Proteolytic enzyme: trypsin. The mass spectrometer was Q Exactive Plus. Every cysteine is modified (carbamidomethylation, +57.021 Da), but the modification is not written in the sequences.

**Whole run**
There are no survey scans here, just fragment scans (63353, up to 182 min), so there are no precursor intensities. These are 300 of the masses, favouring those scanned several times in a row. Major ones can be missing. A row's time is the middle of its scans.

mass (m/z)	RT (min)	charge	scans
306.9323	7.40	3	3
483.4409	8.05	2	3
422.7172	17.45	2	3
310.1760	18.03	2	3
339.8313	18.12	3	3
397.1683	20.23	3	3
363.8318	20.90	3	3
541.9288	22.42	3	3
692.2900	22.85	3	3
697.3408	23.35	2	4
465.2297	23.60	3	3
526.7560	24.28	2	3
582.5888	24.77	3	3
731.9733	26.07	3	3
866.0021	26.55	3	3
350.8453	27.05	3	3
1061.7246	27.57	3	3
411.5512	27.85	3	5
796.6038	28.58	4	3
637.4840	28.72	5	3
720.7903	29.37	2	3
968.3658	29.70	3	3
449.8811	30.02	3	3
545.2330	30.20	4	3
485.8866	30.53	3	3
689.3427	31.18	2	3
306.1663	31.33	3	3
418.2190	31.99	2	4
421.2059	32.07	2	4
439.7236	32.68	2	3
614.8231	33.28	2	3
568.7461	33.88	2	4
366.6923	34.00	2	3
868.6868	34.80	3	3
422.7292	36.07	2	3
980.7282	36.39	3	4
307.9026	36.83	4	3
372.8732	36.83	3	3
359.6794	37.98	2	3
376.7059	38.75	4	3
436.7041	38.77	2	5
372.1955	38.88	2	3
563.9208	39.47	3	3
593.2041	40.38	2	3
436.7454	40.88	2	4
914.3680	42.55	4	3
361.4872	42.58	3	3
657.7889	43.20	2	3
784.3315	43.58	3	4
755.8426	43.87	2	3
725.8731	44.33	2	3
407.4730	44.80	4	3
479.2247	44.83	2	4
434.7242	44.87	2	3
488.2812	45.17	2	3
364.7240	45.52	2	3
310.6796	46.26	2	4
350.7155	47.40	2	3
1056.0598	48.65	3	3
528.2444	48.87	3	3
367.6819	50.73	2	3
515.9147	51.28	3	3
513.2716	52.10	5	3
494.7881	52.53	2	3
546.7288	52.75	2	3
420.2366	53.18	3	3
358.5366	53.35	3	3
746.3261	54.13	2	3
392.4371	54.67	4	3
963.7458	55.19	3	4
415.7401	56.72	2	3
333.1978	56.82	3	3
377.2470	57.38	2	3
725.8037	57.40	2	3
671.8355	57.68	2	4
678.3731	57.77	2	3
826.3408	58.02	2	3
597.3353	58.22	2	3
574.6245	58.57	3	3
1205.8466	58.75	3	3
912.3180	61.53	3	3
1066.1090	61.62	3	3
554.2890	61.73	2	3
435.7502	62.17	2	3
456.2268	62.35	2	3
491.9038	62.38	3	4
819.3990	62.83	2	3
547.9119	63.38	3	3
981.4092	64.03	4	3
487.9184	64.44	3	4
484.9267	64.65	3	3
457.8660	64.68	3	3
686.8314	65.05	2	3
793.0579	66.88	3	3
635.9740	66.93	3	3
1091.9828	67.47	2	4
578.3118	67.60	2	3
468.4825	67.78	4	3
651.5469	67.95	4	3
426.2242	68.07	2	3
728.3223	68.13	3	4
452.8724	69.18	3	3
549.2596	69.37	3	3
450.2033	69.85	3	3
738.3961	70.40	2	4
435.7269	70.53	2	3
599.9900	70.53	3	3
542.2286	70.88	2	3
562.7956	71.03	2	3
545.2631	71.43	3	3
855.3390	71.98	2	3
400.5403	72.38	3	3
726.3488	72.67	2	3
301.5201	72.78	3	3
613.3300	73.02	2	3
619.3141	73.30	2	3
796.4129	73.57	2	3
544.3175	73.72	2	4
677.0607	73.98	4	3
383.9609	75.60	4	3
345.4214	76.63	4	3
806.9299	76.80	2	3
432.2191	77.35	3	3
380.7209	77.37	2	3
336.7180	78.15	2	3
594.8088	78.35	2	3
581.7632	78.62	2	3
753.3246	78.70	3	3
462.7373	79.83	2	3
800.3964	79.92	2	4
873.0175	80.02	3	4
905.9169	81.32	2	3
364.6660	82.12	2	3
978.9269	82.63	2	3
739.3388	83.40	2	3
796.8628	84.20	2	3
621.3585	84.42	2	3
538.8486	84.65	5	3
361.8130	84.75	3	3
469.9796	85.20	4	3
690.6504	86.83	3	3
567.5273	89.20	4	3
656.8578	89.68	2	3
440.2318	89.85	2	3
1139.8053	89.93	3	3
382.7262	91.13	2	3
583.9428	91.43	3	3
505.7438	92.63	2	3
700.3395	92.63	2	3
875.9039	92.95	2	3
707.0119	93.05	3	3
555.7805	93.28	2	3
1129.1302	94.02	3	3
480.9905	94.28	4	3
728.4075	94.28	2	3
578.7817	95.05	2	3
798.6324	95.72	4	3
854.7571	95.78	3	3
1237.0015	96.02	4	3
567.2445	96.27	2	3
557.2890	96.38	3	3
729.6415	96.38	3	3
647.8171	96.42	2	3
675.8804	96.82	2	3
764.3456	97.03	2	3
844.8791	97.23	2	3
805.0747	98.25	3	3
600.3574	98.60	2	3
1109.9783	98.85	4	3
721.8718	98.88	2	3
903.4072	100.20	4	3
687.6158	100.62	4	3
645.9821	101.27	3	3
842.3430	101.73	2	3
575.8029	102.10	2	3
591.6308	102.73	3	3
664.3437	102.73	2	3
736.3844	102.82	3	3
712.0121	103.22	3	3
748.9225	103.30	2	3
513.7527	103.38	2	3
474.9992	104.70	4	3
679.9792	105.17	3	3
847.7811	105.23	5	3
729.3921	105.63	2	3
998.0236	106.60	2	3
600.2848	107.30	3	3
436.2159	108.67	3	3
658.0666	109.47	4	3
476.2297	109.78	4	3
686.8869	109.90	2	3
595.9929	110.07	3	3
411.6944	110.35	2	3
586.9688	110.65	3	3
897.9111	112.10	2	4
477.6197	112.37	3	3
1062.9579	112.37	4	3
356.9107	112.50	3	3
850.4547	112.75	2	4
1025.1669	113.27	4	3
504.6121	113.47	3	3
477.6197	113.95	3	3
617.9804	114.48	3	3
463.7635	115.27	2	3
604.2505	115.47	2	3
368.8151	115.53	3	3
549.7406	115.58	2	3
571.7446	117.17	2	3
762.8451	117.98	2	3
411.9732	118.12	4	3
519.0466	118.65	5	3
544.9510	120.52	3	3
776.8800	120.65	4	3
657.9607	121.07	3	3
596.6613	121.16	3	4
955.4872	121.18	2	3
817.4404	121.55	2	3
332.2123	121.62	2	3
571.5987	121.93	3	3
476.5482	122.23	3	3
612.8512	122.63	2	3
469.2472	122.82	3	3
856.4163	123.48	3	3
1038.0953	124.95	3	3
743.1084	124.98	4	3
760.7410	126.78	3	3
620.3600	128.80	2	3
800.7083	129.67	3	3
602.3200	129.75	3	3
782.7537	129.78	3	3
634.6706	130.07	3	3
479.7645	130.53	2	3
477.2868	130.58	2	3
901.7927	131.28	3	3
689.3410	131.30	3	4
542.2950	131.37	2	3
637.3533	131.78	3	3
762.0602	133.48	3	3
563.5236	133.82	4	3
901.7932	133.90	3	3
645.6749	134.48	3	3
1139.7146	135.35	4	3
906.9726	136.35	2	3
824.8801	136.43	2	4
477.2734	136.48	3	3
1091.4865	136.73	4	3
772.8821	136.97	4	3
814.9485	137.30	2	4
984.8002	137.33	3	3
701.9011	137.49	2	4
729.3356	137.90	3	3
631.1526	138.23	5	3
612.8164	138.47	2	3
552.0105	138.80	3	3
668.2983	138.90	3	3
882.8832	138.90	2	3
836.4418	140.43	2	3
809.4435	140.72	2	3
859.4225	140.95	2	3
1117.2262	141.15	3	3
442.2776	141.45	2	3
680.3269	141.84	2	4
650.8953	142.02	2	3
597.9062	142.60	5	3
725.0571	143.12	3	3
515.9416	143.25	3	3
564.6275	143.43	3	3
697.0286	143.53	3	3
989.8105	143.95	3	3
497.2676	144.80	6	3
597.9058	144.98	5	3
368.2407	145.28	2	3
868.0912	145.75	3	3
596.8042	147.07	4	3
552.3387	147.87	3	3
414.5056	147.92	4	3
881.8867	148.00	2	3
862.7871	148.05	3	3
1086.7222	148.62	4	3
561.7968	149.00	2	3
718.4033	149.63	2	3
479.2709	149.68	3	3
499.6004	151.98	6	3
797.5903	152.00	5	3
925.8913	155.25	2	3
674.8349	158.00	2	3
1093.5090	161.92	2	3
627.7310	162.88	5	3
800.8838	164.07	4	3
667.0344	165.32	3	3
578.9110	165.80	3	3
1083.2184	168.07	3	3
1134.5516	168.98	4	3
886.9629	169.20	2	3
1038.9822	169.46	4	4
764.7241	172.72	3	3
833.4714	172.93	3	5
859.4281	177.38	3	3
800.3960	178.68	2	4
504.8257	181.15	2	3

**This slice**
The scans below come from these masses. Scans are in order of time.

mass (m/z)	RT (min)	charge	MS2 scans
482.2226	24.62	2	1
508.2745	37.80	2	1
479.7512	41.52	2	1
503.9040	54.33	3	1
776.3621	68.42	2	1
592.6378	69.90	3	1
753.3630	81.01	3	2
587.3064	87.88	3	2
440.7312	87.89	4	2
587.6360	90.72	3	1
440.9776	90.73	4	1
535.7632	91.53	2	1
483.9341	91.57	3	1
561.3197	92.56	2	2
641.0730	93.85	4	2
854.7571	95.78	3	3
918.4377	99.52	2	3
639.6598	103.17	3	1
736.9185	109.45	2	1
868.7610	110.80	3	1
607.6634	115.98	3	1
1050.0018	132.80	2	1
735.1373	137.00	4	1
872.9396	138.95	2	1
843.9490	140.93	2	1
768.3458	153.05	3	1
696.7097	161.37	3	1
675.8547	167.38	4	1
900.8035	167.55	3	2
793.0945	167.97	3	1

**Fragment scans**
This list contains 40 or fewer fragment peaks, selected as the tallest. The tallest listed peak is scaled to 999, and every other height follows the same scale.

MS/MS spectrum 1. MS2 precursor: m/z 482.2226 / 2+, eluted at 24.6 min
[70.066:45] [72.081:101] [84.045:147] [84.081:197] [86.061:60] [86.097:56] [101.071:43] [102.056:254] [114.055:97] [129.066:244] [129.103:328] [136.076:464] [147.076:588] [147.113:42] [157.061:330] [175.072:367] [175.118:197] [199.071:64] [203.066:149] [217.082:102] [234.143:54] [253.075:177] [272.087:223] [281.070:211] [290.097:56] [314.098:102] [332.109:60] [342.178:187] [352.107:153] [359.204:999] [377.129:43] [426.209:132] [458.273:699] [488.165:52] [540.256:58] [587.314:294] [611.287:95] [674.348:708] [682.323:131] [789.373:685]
Fragment matches: 175.118 y1 +R, 359.204 y3 +PS, 458.273 y4 +V, 587.314 y5 +E, 674.348 y6 +S, 789.373 y7 +D, 175.072 b2 +SS, 290.097 b3 +D, 377.129 b4 +S, 342.178 y3-NH3, 157.061 b2-H2O, 272.087 b3-H2O, 488.165 b5-H2O, 147.076 a2, 199.071 internal-SE-H2O, 203.066 internal-SD, 217.082 internal-SE, 314.098 internal-DSE-H2O, 332.109 internal-DSE, 70.066 imm. P, 72.081 imm. V, 84.045 imm. E-H2O, 102.056 imm. E
Assignment: SSDSEVPSR (prob. 99%)

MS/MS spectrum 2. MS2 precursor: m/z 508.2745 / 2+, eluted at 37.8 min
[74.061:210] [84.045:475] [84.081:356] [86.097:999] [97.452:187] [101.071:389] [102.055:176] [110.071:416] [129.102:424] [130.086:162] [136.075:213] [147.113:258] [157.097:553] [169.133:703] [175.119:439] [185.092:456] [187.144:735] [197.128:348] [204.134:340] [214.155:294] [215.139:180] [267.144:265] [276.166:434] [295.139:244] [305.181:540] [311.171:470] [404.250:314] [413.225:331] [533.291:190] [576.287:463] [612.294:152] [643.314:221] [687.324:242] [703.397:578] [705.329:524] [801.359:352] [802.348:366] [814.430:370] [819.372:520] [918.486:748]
Fragment matches: 147.113 y1 +K, 204.134 y2 +G, 305.181 y3 +T, 404.250 y4 +V, 533.291 y5 +E, 703.397 y7 +GL, 918.486 y9 +SQ, 185.092 b2 +PS, 612.294 b6, 129.102 y1-H2O, 130.086 y1-NH3, 814.430 y8-NH3, 295.139 b3-H2O, 157.097 a2, 74.061 imm. T, 84.045 imm. E-H2O, 84.081 imm. K-NH3, 86.097 imm. L/I, 101.071 imm. Q, 102.055 imm. E
Assignment: PSQGLEVTGK (prob. 99%)

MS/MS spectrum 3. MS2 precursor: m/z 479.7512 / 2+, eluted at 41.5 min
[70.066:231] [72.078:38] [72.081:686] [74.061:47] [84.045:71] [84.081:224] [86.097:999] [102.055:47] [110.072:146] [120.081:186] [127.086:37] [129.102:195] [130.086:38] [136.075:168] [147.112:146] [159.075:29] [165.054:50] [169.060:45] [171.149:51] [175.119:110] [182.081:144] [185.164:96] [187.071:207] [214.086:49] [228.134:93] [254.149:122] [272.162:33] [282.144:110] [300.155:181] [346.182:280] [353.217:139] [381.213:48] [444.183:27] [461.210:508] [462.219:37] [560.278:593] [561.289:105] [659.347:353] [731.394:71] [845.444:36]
Fragment matches: 175.119 y1 +R, 346.182 y3 +GN, 461.210 y4 +N[Deamidated], 560.278 y5 +V, 659.347 y6 +V, 187.071 b2 +EG, 300.155 b3 +I, 444.183 y4-NH3, 169.060 b2-H2O, 282.144 b3-H2O, 381.213 b4-H2O, 102.055 a1, 159.075 a2, 272.162 a3, 72.081 imm. V, 84.045 imm. E-H2O, 86.097 imm. L/I
Assignment: EGIVVN[Deamidated]GNR (prob. 99%)

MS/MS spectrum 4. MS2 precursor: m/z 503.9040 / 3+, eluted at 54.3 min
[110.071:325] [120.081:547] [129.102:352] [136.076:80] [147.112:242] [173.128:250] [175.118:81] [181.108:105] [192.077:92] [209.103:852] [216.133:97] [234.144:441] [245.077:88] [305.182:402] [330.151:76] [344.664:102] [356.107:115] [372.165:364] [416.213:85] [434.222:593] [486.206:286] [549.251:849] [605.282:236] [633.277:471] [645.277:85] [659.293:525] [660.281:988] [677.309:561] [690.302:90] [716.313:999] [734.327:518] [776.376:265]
Fragment matches: 147.112 y1 +K, 234.144 y2 +S, 305.182 y3 +A, 434.222 y4 +E, 549.251 y5 +N[Deamidated], 677.309 y6 +Q, 776.376 y7 +V, 209.103 b2 +AH, 372.165 b3 +Y, 486.206 b5 +GG, 633.277 b6 +F, 734.327 b7 +T, 129.102 y1-H2O, 216.133 y2-H2O, 416.213 y4-H2O, 659.293 y6-H2O, 660.281 y6-NH3, 330.151 y6-H2O^2, 716.313 b7-H2O, 181.108 a2, 605.282 a6, 245.077 internal-N[Deamidated]E, 110.071 imm. H, 120.081 imm. F, 136.076 imm. Y
Assignment: AHYGGFTVQN[Deamidated]EASK (prob. 99%)

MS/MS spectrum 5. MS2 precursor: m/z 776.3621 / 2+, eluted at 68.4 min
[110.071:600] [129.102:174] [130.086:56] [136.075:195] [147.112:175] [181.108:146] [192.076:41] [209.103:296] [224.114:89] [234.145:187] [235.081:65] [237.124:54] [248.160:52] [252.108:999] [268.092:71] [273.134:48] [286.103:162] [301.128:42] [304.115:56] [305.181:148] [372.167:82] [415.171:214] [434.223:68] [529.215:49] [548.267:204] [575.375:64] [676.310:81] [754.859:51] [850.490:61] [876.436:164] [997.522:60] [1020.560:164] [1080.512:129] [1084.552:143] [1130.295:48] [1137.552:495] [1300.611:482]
Compared with scan 4, the neutral mass is about 42.02 Da heavier. Recurring here: scan 4's y1, y2, y3 and y4.
Fragment matches: 147.112 y1 +K, 234.145 y2 +S, 305.181 y3 +A, 434.223 y4 +E, 548.267 y5 +N, 876.436 y8 +TVQ, 1137.552 y11 +GGF, 1300.611 y12 +Y, 252.108 b2 +[Carbamyl]-AH, 415.171 b3 +Y, 529.215 b5 +GG, 129.102 y1-H2O, 130.086 y1-NH3, 224.114 a2, 273.134 internal-HY-CO, 301.128 internal-HY, 110.071 imm. H, 136.075 imm. Y
Assignment: [Carbamyl]-AHYGGFTVQNEASK (prob. 85%)

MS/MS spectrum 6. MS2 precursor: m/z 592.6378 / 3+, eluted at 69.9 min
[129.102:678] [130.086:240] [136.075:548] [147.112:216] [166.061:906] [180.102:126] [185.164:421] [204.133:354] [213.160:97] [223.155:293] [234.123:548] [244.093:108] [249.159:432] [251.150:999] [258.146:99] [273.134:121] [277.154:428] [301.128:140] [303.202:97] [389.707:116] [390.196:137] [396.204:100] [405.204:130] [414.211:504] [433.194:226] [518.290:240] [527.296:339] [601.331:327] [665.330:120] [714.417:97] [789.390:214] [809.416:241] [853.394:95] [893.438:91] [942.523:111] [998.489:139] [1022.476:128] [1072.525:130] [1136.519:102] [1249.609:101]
Fragment matches: 147.112 y1 +K, 390.196 y3 +NE, 518.290 y4 +K, 665.330 y5 +M[Oxidation], 389.707 y6^2 +I, 893.438 y7 +D, 1022.476 y8 +E, 1136.519 y9 +N, 1249.609 y10 +L, 251.150 b2 +IH, 414.211 b3 +Y, 527.296 b4 +L, 998.489 b8, 129.102 y1-H2O, 130.086 y1-NH3, 258.146 y2-H2O, 601.331 y5-CH4SO, 1072.525 y9-CH4SO, 396.204 b3-H2O, 223.155 a2, 244.093 internal-NE, 249.159 internal-YL-CO, 273.134 internal-HY-CO, 277.154 internal-YL, 301.128 internal-HY, 136.075 imm. Y
Assignment: IHYLLNEDIM[Oxidation]KNEK (prob. 99%)

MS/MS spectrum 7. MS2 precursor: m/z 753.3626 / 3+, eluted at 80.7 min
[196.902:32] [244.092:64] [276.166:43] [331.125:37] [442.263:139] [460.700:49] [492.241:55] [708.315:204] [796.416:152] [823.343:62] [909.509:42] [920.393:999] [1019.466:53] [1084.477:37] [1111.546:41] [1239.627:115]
Fragment matches: 276.166 y2 +TR, 492.241 y4 +SE, 708.315 y6 +TD, 823.343 y7 +D, 920.393 y8 +P, 460.700 y8^2, 1019.466 y9 +V, 442.263 b4, 796.416 b8, 909.509 b9 +L, 1111.546 b11 +SD, 1239.627 b12 +Q, 244.092 internal-DQ, 331.125 internal-SDQ
Assignment: KVDVPAADLSDQVPDTDSETR (prob. 99%)

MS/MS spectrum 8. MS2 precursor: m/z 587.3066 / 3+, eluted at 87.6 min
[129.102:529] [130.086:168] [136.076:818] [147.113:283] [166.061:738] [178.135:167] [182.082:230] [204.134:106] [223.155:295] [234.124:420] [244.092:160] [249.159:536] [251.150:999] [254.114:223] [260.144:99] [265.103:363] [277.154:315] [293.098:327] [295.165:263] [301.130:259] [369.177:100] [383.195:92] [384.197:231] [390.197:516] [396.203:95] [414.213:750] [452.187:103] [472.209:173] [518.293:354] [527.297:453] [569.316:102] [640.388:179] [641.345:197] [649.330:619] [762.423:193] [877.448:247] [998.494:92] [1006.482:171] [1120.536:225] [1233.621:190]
Compared with scan 6, the neutral mass is about 15.99 Da lighter. Recurring here: that scan's b2, b3, b4, b8, y1, y3 and y4. Moved by the same mass: scan 6's y5 to 649.330, y7 to 877.448, y8 to 1006.482, y9 to 1120.536, y10 to 1233.621.
Fragment matches: 147.113 y1 +K, 390.197 y3 +NE, 518.293 y4 +K, 649.330 y5 +M, 762.423 y6 +I, 877.448 y7 +D, 1006.482 y8 +E, 1120.536 y9 +N, 1233.621 y10 +L, 251.150 b2 +IH, 414.213 b3 +Y, 527.297 b4 +L, 640.388 b5 +L, 998.494 b8 +NED, 129.102 y1-H2O, 130.086 y1-NH3, 396.203 b3-H2O, 223.155 a2, 244.092 internal-NE, 249.159 internal-YL-CO, 260.144 internal-MK, 277.154 internal-YL, 301.130 internal-HY, 136.076 imm. Y
Assignment: IHYLLNEDIMKNEK (prob. 99%)

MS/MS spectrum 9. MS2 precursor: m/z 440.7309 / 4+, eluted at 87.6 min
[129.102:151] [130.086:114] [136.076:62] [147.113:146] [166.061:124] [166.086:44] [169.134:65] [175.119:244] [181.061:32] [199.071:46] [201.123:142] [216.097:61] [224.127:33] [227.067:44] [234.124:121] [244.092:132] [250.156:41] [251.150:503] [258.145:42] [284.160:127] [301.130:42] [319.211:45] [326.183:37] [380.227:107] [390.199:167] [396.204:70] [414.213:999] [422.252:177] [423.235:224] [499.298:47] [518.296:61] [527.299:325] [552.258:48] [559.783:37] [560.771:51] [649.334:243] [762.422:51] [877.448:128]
The same neutral mass as scan 8, at another charge and at about the same time. Shared peaks include that scan's b3, b4, y1, y3, y4, y5, y6 and y7.
Fragment matches: 147.113 y1 +K, 390.199 y3 +NE, 518.296 y4 +K, 649.334 y5 +M, 762.422 y6 +I, 877.448 y7 +D, 560.771 y9^2 +NE, 251.150 b2 +IH, 414.213 b3 +Y, 527.299 b4 +L, 129.102 y1-H2O, 130.086 y1-NH3, 258.145 y2-H2O, 552.258 y9-NH3^2, 396.204 b3-H2O, 216.097 internal-NE-CO, 244.092 internal-NE, 301.130 internal-HY, 136.076 imm. Y
Assignment: IHYLLNEDIMKNEK (prob. 99%)

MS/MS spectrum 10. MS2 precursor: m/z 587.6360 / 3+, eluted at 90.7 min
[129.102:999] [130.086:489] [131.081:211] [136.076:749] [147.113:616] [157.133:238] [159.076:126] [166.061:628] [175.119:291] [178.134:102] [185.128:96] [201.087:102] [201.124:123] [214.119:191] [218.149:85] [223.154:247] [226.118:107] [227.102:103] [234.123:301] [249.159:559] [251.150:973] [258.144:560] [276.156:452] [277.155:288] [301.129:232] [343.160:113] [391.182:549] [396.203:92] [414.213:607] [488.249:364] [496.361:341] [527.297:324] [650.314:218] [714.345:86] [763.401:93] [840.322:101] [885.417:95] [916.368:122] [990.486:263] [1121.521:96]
Compared with scan 8, this peptide measures about 0.99 Da heavier. Shared peaks include that scan's b2, b3, b4 and y1. Moved by the same mass: scan 8's y3 to 391.182, y5 to 650.314, y6 to 763.401, y9 to 1121.521.
Fragment matches: 147.113 y1 +K, 276.156 y2 +E, 391.182 y3 +N[Deamidated], 650.314 y5 +MK, 763.401 y6 +I, 1121.521 y9 +NED, 251.150 b2 +IH, 414.213 b3 +Y, 527.297 b4 +L, 129.102 y1-H2O, 130.086 y1-NH3, 258.144 y2-H2O, 396.203 b3-H2O, 223.154 a2, 249.159 internal-YL-CO, 277.155 internal-YL, 301.129 internal-HY, 136.076 imm. Y
Assignment: IHYLLNEDIMKN[Deamidated]EK (prob. 99%)

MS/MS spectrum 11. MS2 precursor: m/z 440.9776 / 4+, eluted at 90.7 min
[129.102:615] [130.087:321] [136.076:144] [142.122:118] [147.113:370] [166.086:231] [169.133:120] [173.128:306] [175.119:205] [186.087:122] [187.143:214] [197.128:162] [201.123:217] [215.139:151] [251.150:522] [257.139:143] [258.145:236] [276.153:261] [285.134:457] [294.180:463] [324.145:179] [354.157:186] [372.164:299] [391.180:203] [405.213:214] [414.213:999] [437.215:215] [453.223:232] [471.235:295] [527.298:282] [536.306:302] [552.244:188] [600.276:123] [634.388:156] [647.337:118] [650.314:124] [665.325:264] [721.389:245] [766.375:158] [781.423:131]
The same neutral mass as scan 10, at another charge and at about the same time. The peaks in common include scan 10's b2, b3, b4, y1, y2, y3 and y5.
Fragment matches: 147.113 y1 +K, 276.153 y2 +E, 391.180 y3 +N[Deamidated], 650.314 y5 +MK, 251.150 b2 +IH, 414.213 b3 +Y, 527.298 b4 +L, 129.102 y1-H2O, 130.087 y1-NH3, 258.145 y2-H2O, 136.076 imm. Y
Assignment: IHYLLNEDIMKN[Deamidated]EK (prob. 99%)

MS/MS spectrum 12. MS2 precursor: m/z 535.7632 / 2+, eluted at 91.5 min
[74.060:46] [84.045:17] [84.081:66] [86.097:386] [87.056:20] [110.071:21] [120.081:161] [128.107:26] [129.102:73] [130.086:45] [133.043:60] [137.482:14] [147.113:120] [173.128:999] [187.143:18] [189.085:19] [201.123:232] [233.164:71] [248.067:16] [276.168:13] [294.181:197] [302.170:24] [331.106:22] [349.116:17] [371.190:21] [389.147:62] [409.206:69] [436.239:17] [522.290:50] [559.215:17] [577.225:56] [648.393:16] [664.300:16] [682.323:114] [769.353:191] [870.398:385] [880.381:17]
Fragment matches: 147.113 y1 +K, 294.181 y2 +F, 409.206 y3 +D, 522.290 y4 +L, 682.323 y5 +C, 769.353 y6 +S, 870.398 y7 +T, 201.123 b2 +SL, 302.170 b3 +T, 129.102 y1-H2O, 130.086 y1-NH3, 276.168 y2-H2O, 371.190 b4-H2O, 173.128 a2, 189.085 internal-TS, 248.067 internal-SC, 331.106 internal-TSC-H2O, 349.116 internal-TSC, 389.147 internal-CLD, 74.060 imm. T, 84.081 imm. K-NH3, 86.097 imm. L/I, 120.081 imm. F, 133.043 imm. C(cam)
Assignment: SLTSCLDFK (prob. 99%)

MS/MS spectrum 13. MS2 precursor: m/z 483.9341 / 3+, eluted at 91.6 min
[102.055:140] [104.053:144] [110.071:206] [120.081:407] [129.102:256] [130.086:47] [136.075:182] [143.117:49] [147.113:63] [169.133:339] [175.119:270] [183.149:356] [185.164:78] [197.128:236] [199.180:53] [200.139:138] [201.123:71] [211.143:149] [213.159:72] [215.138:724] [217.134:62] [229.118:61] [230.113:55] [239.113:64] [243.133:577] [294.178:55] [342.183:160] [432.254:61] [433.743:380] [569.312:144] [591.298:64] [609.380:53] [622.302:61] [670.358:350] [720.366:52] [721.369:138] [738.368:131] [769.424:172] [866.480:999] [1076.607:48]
Fragment matches: 175.119 y1 +R, 432.254 y4 +SAV, 569.312 y5 +H, 670.358 y6 +T, 769.424 y7 +V, 866.480 y8 +P, 433.743 y8^2, 1076.607 y10 +PL, 243.133 b2 +LE, 215.138 a2, 169.133 internal-PV-CO, 183.149 internal-PL-CO, 197.128 internal-PV, 201.123 internal-VT, 211.143 internal-PL, 239.113 internal-TH, 342.183 internal-MPL, 102.055 imm. E, 104.053 imm. M, 110.071 imm. H
Assignment: LEMPLPVTHSAVR (prob. 99%)

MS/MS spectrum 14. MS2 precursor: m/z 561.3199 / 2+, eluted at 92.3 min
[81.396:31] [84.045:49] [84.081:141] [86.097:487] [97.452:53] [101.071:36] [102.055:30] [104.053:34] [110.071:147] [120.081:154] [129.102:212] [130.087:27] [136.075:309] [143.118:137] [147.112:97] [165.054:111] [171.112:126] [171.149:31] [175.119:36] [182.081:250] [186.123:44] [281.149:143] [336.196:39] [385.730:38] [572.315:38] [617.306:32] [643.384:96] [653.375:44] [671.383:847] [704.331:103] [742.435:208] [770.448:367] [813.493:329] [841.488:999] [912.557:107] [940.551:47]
Fragment matches: 182.081 y1 +Y, 281.149 y2 +V, 572.315 b6, 671.383 b7 +V, 336.196 b7^2, 770.448 b8 +V, 385.730 b8^2, 841.488 b9 +A, 940.551 b10 +V, 653.375 b7-H2O, 643.384 a7, 813.493 a9, 912.557 a10, 143.118 internal-VA-CO, 171.112 internal-VA, 86.097 imm. L/I, 136.075 imm. Y
Assignment: GRGTLSVVAVY (prob. 99%)

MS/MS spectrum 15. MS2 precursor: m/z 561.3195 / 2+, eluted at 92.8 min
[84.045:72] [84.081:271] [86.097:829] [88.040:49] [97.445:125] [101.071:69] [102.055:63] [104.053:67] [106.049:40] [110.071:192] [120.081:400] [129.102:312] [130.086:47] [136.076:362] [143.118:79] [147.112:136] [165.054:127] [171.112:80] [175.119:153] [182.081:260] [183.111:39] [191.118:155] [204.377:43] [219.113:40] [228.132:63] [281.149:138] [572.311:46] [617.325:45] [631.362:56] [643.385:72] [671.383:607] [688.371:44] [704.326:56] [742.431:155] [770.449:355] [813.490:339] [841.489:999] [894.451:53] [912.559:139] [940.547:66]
The same precursor as scan 14. Recurring here: scan 14's b6, b7, b8, b9, b10, y1 and y2.
Fragment matches: 182.081 y1 +Y, 281.149 y2 +V, 572.311 b6, 671.383 b7 +V, 770.449 b8 +V, 841.489 b9 +A, 940.547 b10 +V, 643.385 a7, 813.490 a9, 912.559 a10, 143.118 internal-VA-CO, 171.112 internal-VA, 86.097 imm. L/I, 136.076 imm. Y
Assignment: GRGTLSVVAVY (prob. 99%)

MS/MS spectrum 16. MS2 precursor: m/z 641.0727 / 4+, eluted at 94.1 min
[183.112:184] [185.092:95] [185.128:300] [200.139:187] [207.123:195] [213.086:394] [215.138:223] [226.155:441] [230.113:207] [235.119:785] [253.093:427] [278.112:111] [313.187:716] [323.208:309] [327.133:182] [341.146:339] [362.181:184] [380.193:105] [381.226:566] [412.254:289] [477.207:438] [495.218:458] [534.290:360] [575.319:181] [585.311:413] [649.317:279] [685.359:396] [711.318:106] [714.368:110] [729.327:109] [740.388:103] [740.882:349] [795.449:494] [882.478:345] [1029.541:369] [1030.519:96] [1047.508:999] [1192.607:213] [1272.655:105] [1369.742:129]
Fragment matches: 534.290 y5, 649.317 y6 +D, 1047.508 y10, 1272.655 y12 +PK, 685.359 y13^2 +P, 185.128 b2 +AI, 313.187 b3 +Q, 412.254 b4 +V, 575.319 b5 +Y, 740.388 y14-H2O^2, 740.882 y14-NH3^2, 323.208 internal-PPK, 341.146 internal-PDQ
Assignment: AIQVYYNPDQPPKPGMIDSATQK (prob. 90%)

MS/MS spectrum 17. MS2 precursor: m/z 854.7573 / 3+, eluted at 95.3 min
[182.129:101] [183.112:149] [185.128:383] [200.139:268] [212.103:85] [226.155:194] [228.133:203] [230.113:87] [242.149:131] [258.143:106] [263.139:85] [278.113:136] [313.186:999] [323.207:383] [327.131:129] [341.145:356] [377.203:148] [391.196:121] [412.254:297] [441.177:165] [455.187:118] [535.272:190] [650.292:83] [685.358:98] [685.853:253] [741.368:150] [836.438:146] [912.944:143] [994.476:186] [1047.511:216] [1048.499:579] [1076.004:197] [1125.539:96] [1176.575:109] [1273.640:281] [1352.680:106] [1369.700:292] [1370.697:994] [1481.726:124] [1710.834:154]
Against scan 16, this peptide measures about 0.99 Da heavier. The peaks in common include that scan's b2, b3 and b4. Moved by the same mass, divided by the ion's charge: scan 16's y5 to 535.272, y6 to 650.292, y10 to 1048.499, y12 to 1273.640, y13^2 to 685.853.
Fragment matches: 377.203 y3 +TQ[Deamidated]K, 535.272 y5 +SA, 650.292 y6 +D, 1048.499 y10, 1273.640 y12 +PK, 1370.697 y13 +P, 685.853 y13^2, 1710.834 y16 +PDQ, 912.944 y17^2 +N, 994.476 y18^2 +Y, 1076.004 y19^2 +Y, 1125.539 y20^2 +V, 185.128 b2 +AI, 313.186 b3 +Q, 412.254 b4 +V, 258.143 y2-H2O, 1352.680 y13-H2O, 1481.726 y14-NH3, 741.368 y14-NH3^2, 200.139 internal-QV-CO, 212.103 internal-NP, 226.155 internal-PK, 228.133 internal-QV, 242.149 internal-IQ, 263.139 internal-VY, 278.113 internal-YN, 323.207 internal-PPK, 327.131 internal-YY, 341.145 internal-PDQ, 391.196 internal-QVY, 441.177 internal-YYN, 455.187 internal-NPDQ
Assignment: AIQVYYNPDQPPKPGMIDSATQ[Deamidated]K (prob. 98%)

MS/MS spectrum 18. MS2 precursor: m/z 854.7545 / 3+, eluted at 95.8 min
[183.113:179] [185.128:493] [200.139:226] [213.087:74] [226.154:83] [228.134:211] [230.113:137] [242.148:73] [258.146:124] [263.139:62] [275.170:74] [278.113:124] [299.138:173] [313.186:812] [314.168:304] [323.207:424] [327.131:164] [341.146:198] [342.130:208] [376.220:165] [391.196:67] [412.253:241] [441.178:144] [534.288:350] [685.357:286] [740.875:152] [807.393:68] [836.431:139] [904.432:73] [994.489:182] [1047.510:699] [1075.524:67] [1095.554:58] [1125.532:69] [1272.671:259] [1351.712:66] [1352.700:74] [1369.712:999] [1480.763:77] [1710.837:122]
The same precursor as scan 17. A modification may sit on another residue here, which would move the fragments between the two sites. Recurring here: scan 17's b2, b3, b4, y16 and y20^2.
Fragment matches: 275.170 y2 +QK, 376.220 y3 +T, 534.288 y5 +SA, 1047.510 y10, 1272.671 y12 +PK, 1369.712 y13 +P, 685.357 y13^2, 807.393 y15^2 +DQ[Deamidated], 1710.837 y16 +P, 1125.532 y20^2, 185.128 b2 +AI, 313.186 b3 +Q, 412.253 b4 +V, 258.146 y2-NH3, 1351.712 y13-H2O, 1352.700 y13-NH3, 1480.763 y14-H2O, 740.875 y14-H2O^2, 904.432 y17-NH3^2, 200.139 internal-QV-CO, 213.087 internal-PD, 226.154 internal-PK, 228.134 internal-QV, 230.113 internal-TQ, 242.148 internal-IQ, 263.139 internal-VY, 278.113 internal-YN, 299.138 internal-YY-CO, 323.207 internal-PPK, 327.131 internal-YY, 342.130 internal-PDQ[Deamidated], 391.196 internal-QVY, 441.178 internal-YYN
Assignment: AIQVYYNPDQ[Deamidated]PPKPGMIDSATQK (prob. 90%) or AIQVYYN[Deamidated]PDQPPKPGMIDSATQK (prob. 5%)
The fragments leave the site open.

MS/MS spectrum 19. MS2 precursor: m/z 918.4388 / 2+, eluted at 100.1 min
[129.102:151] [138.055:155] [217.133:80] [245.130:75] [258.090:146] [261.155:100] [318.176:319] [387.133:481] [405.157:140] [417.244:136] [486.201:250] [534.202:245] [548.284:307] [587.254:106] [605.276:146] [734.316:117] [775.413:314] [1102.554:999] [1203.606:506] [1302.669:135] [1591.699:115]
Fragment matches: 261.155 y2 +NK, 318.176 y3 +G, 417.244 y4 +V, 548.284 y5 +M, 775.413 y8 +GGI, 1102.554 y11 +PTE, 1203.606 y12 +T, 1302.669 y13 +V, 245.130 b2 +FP, 405.157 b3 +C, 534.202 b4 +E, 734.316 b6 +VT, 129.102 y1-H2O, 217.133 a2, 258.090 internal-PC, 387.133 internal-PCE, 486.201 internal-PCEV
Assignment: FPCEVTPTEGGIMVGNK (prob. 99%)

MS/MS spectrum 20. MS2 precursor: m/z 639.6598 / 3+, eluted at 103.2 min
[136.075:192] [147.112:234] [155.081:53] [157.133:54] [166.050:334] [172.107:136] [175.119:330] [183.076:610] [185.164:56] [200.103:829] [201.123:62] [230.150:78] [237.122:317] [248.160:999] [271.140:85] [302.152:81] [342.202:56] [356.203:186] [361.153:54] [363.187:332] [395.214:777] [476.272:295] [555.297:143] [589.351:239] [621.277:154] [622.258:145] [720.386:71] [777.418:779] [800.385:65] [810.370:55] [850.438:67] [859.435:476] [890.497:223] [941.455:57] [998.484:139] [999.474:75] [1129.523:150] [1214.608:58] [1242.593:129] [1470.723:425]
Fragment matches: 147.112 y1 +K, 248.160 y2 +T, 363.187 y3 +D, 476.272 y4 +L, 589.351 y5 +L, 720.386 y6 +M, 777.418 y7 +G, 890.497 y8 +L, 859.435 y15^2, 200.103 b2 +AQ, 271.140 b3 +A, 555.297 b5 +QR, 230.150 y2-H2O, 850.438 y15-H2O^2, 183.076 b2-NH3, 172.107 a2, 302.152 internal-LGM, 342.202 internal-LLD, 356.203 internal-AQR
Assignment: AQAQRPNCTLGMLLDTK (prob. 99%)

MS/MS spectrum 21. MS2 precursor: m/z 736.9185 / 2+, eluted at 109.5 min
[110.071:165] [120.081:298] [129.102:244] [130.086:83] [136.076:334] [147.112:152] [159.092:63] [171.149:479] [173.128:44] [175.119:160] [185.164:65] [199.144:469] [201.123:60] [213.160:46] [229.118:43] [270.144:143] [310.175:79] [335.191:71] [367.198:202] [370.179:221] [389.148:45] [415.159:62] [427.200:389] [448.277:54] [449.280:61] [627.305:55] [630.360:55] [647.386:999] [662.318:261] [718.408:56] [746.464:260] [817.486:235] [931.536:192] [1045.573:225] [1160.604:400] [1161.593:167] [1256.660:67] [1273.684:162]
Fragment matches: 175.119 y1 +R, 647.386 y5, 746.464 y6 +V, 817.486 y7 +A, 931.536 y8 +N, 1045.573 y9 +N, 1160.604 y10 +D, 1273.684 y11 +I, 199.144 b2 +VV, 630.360 y5-NH3, 1256.660 y11-NH3, 171.149 a2, 185.164 internal-VI-CO, 201.123 internal-ID-CO, 213.160 internal-VI, 229.118 internal-ID, 415.159 internal-DNNA, 136.076 imm. Y
Assignment: VVIDNNAVPYLVR at M+1 (prob. 99%)

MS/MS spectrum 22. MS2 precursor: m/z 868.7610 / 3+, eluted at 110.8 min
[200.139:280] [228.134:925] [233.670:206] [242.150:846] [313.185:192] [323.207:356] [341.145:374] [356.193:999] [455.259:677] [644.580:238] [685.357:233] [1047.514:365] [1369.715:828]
Fragment matches: 1047.514 y10, 1369.715 y13 +PPK, 685.357 y13^2, 228.134 b2 +[Carbamyl]-AI, 356.193 b3 +Q, 455.259 b4 +V, 200.139 a2, 242.150 internal-IQ, 323.207 internal-PPK, 341.145 internal-PDQ
Assignment: [Carbamyl]-AIQVYYNPDQPPKPGMIDSATQK (prob. 40%)

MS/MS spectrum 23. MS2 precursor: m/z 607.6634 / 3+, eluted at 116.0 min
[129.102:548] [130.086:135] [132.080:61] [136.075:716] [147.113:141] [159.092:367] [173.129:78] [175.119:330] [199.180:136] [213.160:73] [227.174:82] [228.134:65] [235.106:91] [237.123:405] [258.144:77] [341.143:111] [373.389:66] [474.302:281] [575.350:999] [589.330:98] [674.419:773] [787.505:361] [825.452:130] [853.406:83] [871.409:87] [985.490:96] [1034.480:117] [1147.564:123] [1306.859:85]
Fragment matches: 175.119 y1 +R, 474.302 y4 +SVL, 575.350 y5 +T, 674.419 y6 +V, 787.505 y7 +L, 258.144 b2 +KE, 871.409 b9, 1034.480 b10 +Y, 1147.564 b11 +L, 853.406 b9-H2O, 213.160 internal-LV, 341.143 internal-PGEG, 136.075 imm. Y
Assignment: KEPGEGATTYLVTSVLR (prob. 90%)

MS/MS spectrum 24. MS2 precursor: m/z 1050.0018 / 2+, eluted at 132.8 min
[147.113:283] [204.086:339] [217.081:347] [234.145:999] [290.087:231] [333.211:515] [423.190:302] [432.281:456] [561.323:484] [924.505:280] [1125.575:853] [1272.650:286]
Fragment matches: 147.113 y1 +K, 234.145 y2 +S, 333.211 y3 +V, 432.281 y4 +V, 561.323 y5 +E, 924.505 y8 +SYL, 1125.575 y10 +SN, 1272.650 y11 +F, 423.190 b4-H2O, 217.081 internal-SE
Assignment: [Gln->pyro-Glu]-QLSEGQNSFSNSYLEVVSK (prob. 90%)

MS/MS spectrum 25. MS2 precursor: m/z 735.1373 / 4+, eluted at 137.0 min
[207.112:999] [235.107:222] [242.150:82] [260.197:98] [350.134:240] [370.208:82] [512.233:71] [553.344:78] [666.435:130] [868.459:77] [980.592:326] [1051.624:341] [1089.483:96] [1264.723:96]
Fragment matches: 260.197 y2 +LK, 553.344 y5 +HGV, 666.435 y6 +L, 980.592 y10, 1051.624 y11 +A, 1264.723 y14 +GGV, 235.107 b2 +SF, 350.134 b3 +D, 1089.483 b10, 207.112 a2, 242.150 internal-LQ, 512.233 internal-PGEDI
Assignment: SFDVNKPGEDIETLQGGVAGGSILHGVLK (prob. 90%)

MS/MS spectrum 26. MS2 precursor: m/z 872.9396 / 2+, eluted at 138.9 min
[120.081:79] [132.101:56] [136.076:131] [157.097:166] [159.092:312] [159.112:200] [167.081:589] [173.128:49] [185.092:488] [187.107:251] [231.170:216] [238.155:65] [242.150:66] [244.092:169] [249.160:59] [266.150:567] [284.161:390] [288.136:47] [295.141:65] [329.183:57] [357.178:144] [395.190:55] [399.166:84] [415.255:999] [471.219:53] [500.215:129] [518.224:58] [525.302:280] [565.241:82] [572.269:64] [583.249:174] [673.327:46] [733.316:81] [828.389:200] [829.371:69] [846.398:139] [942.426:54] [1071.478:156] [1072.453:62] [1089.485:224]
Fragment matches: 132.101 y1 +L, 231.170 y2 +V, 415.255 y4 +PS, 518.224 b4, 733.316 b6 +TN, 846.398 b7 +I, 1089.485 b9 +NE, 525.302 y5-H2O, 399.166 b3-H2O, 500.215 b4-H2O, 828.389 b7-H2O, 829.371 b7-NH3, 942.426 b8-H2O, 1071.478 b9-H2O, 1072.453 b9-NH3, 157.097 internal-PS-CO, 159.112 internal-SV-CO, 167.081 internal-PS-H2O, 185.092 internal-PS, 187.107 internal-SV, 242.150 internal-IQ, 244.092 internal-NE, 266.150 internal-PSV-H2O, 284.161 internal-PSV, 288.136 internal-TW, 329.183 internal-TNI, 357.178 internal-INE, 471.219 internal-NINE, 159.092 imm. W
Assignment: ETWTTNINEIQPSVL (prob. 99%)

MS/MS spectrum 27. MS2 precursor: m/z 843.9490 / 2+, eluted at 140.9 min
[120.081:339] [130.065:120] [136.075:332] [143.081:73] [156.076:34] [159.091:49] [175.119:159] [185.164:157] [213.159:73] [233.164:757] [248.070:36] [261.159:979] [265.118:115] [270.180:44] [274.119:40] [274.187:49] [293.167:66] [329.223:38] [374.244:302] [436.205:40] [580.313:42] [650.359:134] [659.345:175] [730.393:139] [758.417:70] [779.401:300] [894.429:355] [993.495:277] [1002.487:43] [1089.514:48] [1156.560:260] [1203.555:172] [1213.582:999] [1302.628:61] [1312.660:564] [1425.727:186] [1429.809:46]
Fragment matches: 175.119 y1 +R, 274.187 y2 +V, 650.359 y5 +TQF, 993.495 y8 +IDD, 1156.560 y9 +Y, 1213.582 y10 +G, 1312.660 y11 +V, 1425.727 y12 +I, 261.159 b2 +FI, 374.244 b3 +I, 233.164 a2, 185.164 internal-IV-CO, 213.159 internal-IV, 270.180 internal-IVG, 120.081 imm. F, 136.075 imm. Y
Assignment: FIIVGYIDDTQFVR at M+1 (prob. 99%)

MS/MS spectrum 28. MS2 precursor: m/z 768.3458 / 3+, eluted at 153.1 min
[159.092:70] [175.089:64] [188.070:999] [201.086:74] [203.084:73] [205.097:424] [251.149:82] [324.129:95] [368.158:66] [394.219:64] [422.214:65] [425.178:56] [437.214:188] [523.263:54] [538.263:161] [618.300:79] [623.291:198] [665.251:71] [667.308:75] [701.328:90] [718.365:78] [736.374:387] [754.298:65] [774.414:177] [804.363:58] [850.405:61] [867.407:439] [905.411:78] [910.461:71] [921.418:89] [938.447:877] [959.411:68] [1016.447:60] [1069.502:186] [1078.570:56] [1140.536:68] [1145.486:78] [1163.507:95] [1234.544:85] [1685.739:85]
Fragment matches: 205.097 y1 +W, 368.158 y2 +Y, 618.300 y4 +HL, 804.363 y6 +GE, 905.411 y7 +T, 1163.507 y9 +EE, 1234.544 y10 +A, 422.214 b4, 623.291 b6 +NS, 736.374 b7 +L, 867.407 b8 +M, 938.447 b9 +A, 1069.502 b10 +M, 1140.536 b11 +A, 1685.739 b16, 1016.447 y8-H2O, 1145.486 y9-H2O, 718.365 b7-H2O, 921.418 b9-NH3, 394.219 a4, 910.461 a9, 175.089 internal-MA-CO, 201.086 internal-AE, 203.084 internal-MA, 251.149 internal-HL, 324.129 internal-GEH, 425.178 internal-TGEH, 437.214 internal-GEHL, 159.092 imm. W
Assignment: NVAHNSLMAMAEETGEHLYW (prob. 99%)

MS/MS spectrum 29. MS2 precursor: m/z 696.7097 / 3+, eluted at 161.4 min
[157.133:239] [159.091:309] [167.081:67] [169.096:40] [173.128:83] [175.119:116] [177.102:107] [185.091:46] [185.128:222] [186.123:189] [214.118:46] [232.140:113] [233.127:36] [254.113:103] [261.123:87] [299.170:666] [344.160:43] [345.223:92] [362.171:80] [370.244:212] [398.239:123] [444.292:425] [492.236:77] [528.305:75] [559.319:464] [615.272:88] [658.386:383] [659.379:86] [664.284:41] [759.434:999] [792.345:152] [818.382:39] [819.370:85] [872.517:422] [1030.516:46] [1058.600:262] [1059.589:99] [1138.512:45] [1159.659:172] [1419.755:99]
Fragment matches: 175.119 y1 +R, 232.140 y2 +G, 345.223 y3 +L, 444.292 y4 +V, 559.319 y5 +D, 658.386 y6 +V, 759.434 y7 +T, 872.517 y8 +L, 1058.600 y9 +W, 1419.755 y12 +PYT, 185.128 b2 +AL, 299.170 b3 +N, 398.239 b4 +V, 1030.516 b10, 157.133 a2, 370.244 a4, 167.081 internal-PS-H2O, 185.091 internal-PS, 186.123 internal-NV-CO, 214.118 internal-NV, 233.127 internal-PY-CO, 261.123 internal-PY, 344.160 internal-PYT-H2O, 362.171 internal-PYT, 159.091 imm. W
Assignment: ALNVPSSPYTWLTVDVLGR (prob. 99%)

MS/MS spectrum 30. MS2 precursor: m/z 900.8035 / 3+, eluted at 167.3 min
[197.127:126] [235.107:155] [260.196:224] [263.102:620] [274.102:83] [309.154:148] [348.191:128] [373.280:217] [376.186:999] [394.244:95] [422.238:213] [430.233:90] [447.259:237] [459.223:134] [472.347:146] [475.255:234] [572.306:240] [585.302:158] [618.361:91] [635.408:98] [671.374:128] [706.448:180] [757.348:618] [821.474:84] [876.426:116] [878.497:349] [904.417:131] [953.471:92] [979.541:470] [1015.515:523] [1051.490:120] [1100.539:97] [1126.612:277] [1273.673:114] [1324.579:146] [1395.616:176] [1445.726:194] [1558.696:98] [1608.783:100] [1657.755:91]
Fragment matches: 260.196 y2 +LK, 373.280 y3 +I, 472.347 y4 +V, 635.408 y5 +Y, 706.448 y6 +A, 821.474 y7 +D, 878.497 y8 +G, 1126.612 y10 +FT, 1273.673 y11 +F, 1445.726 y13 +GD, 1608.783 y14 +Y, 1015.515 y18^2, 263.102 b2 +FD, 376.186 b3 +L, 475.255 b4 +V, 572.306 b5 +P, 671.374 b6 +V, 235.107 a2, 348.191 a3, 447.259 a4, 197.127 internal-VP, 274.102 internal-TGD, 309.154 internal-PPN, 422.238 internal-PPNL, 585.302 internal-PPNLY, 618.361 internal-PVPPNL
Assignment: FDLVPVPPNLYGDFFTGDAYVILK (prob. 99%)

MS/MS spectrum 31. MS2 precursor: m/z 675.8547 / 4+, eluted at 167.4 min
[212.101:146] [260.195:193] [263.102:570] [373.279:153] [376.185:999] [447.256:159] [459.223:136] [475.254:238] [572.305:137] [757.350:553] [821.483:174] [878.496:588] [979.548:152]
The same neutral mass as scan 30, at another charge and at about the same time. Recurring here: scan 30's b2, b3, b4, b5, y2, y3, y7 and y8.
Fragment matches: 260.195 y2 +LK, 373.279 y3 +I, 821.483 y7, 878.496 y8 +G, 979.548 y9 +T, 263.102 b2 +FD, 376.185 b3 +L, 475.254 b4 +V, 572.305 b5 +P, 447.256 a4, 212.101 internal-PN
Assignment: FDLVPVPPNLYGDFFTGDAYVILK (prob. 90%)

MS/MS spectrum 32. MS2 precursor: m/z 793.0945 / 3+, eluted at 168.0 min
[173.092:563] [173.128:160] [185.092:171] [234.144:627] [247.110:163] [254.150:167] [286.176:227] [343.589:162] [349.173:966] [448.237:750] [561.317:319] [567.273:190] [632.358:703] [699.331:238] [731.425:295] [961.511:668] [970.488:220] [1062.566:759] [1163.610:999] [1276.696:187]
Fragment matches: 234.144 y2 +SK, 349.173 y3 +D, 448.237 y4 +V, 561.317 y5 +I, 632.358 y6 +A, 731.425 y7 +V, 961.511 y9 +TE, 1062.566 y10 +T, 1163.610 y11 +T, 1276.696 y12 +L, 173.092 b2 +TA, 286.176 b3 +I, 699.331 b8-H2O, 970.488 b11-H2O
Assignment: TAISDAASIASLLTTTEVAIVDSK (prob. 99%)

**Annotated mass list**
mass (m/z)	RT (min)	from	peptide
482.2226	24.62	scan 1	SSDSEVPSR
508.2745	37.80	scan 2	PSQGLEVTGK
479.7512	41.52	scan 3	EGIVVN[Deamidated]GNR
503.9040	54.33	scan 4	AHYGGFTVQN[Deamidated]EASK
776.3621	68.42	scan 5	[Carbamyl]-AHYGGFTVQNEASK
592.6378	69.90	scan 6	IHYLLNEDIM[Oxidation]KNEK
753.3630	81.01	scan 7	KVDVPAADLSDQVPDTDSETR
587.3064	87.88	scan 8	IHYLLNEDIMKNEK
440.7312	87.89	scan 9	IHYLLNEDIMKNEK
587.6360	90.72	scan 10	IHYLLNEDIMKN[Deamidated]EK
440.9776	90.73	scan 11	IHYLLNEDIMKN[Deamidated]EK
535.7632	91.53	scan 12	SLTSCLDFK
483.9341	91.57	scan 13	LEMPLPVTHSAVR
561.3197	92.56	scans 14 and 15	GRGTLSVVAVY
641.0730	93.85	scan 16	AIQVYYNPDQPPKPGMIDSATQK
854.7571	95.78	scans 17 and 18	AIQVYYNPDQPPKPGMIDSATQ[Deamidated]K
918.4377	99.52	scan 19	FPCEVTPTEGGIMVGNK
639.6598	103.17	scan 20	AQAQRPNCTLGMLLDTK
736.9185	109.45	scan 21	VVIDNNAVPYLVR at M+1
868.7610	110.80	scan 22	[Carbamyl]-AIQVYYNPDQPPKPGMIDSATQK (only a guess)
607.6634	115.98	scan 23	KEPGEGATTYLVTSVLR
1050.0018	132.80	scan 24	[Gln->pyro-Glu]-QLSEGQNSFSNSYLEVVSK
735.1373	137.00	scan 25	SFDVNKPGEDIETLQGGVAGGSILHGVLK
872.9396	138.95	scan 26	ETWTTNINEIQPSVL
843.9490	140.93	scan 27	FIIVGYIDDTQFVR at M+1
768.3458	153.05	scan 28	NVAHNSLMAMAEETGEHLYW
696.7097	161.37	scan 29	ALNVPSSPYTWLTVDVLGR
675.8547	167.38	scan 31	FDLVPVPPNLYGDFFTGDAYVILK
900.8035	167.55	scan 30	FDLVPVPPNLYGDFFTGDAYVILK
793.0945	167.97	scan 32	TAISDAASIASLLTTTEVAIVDSK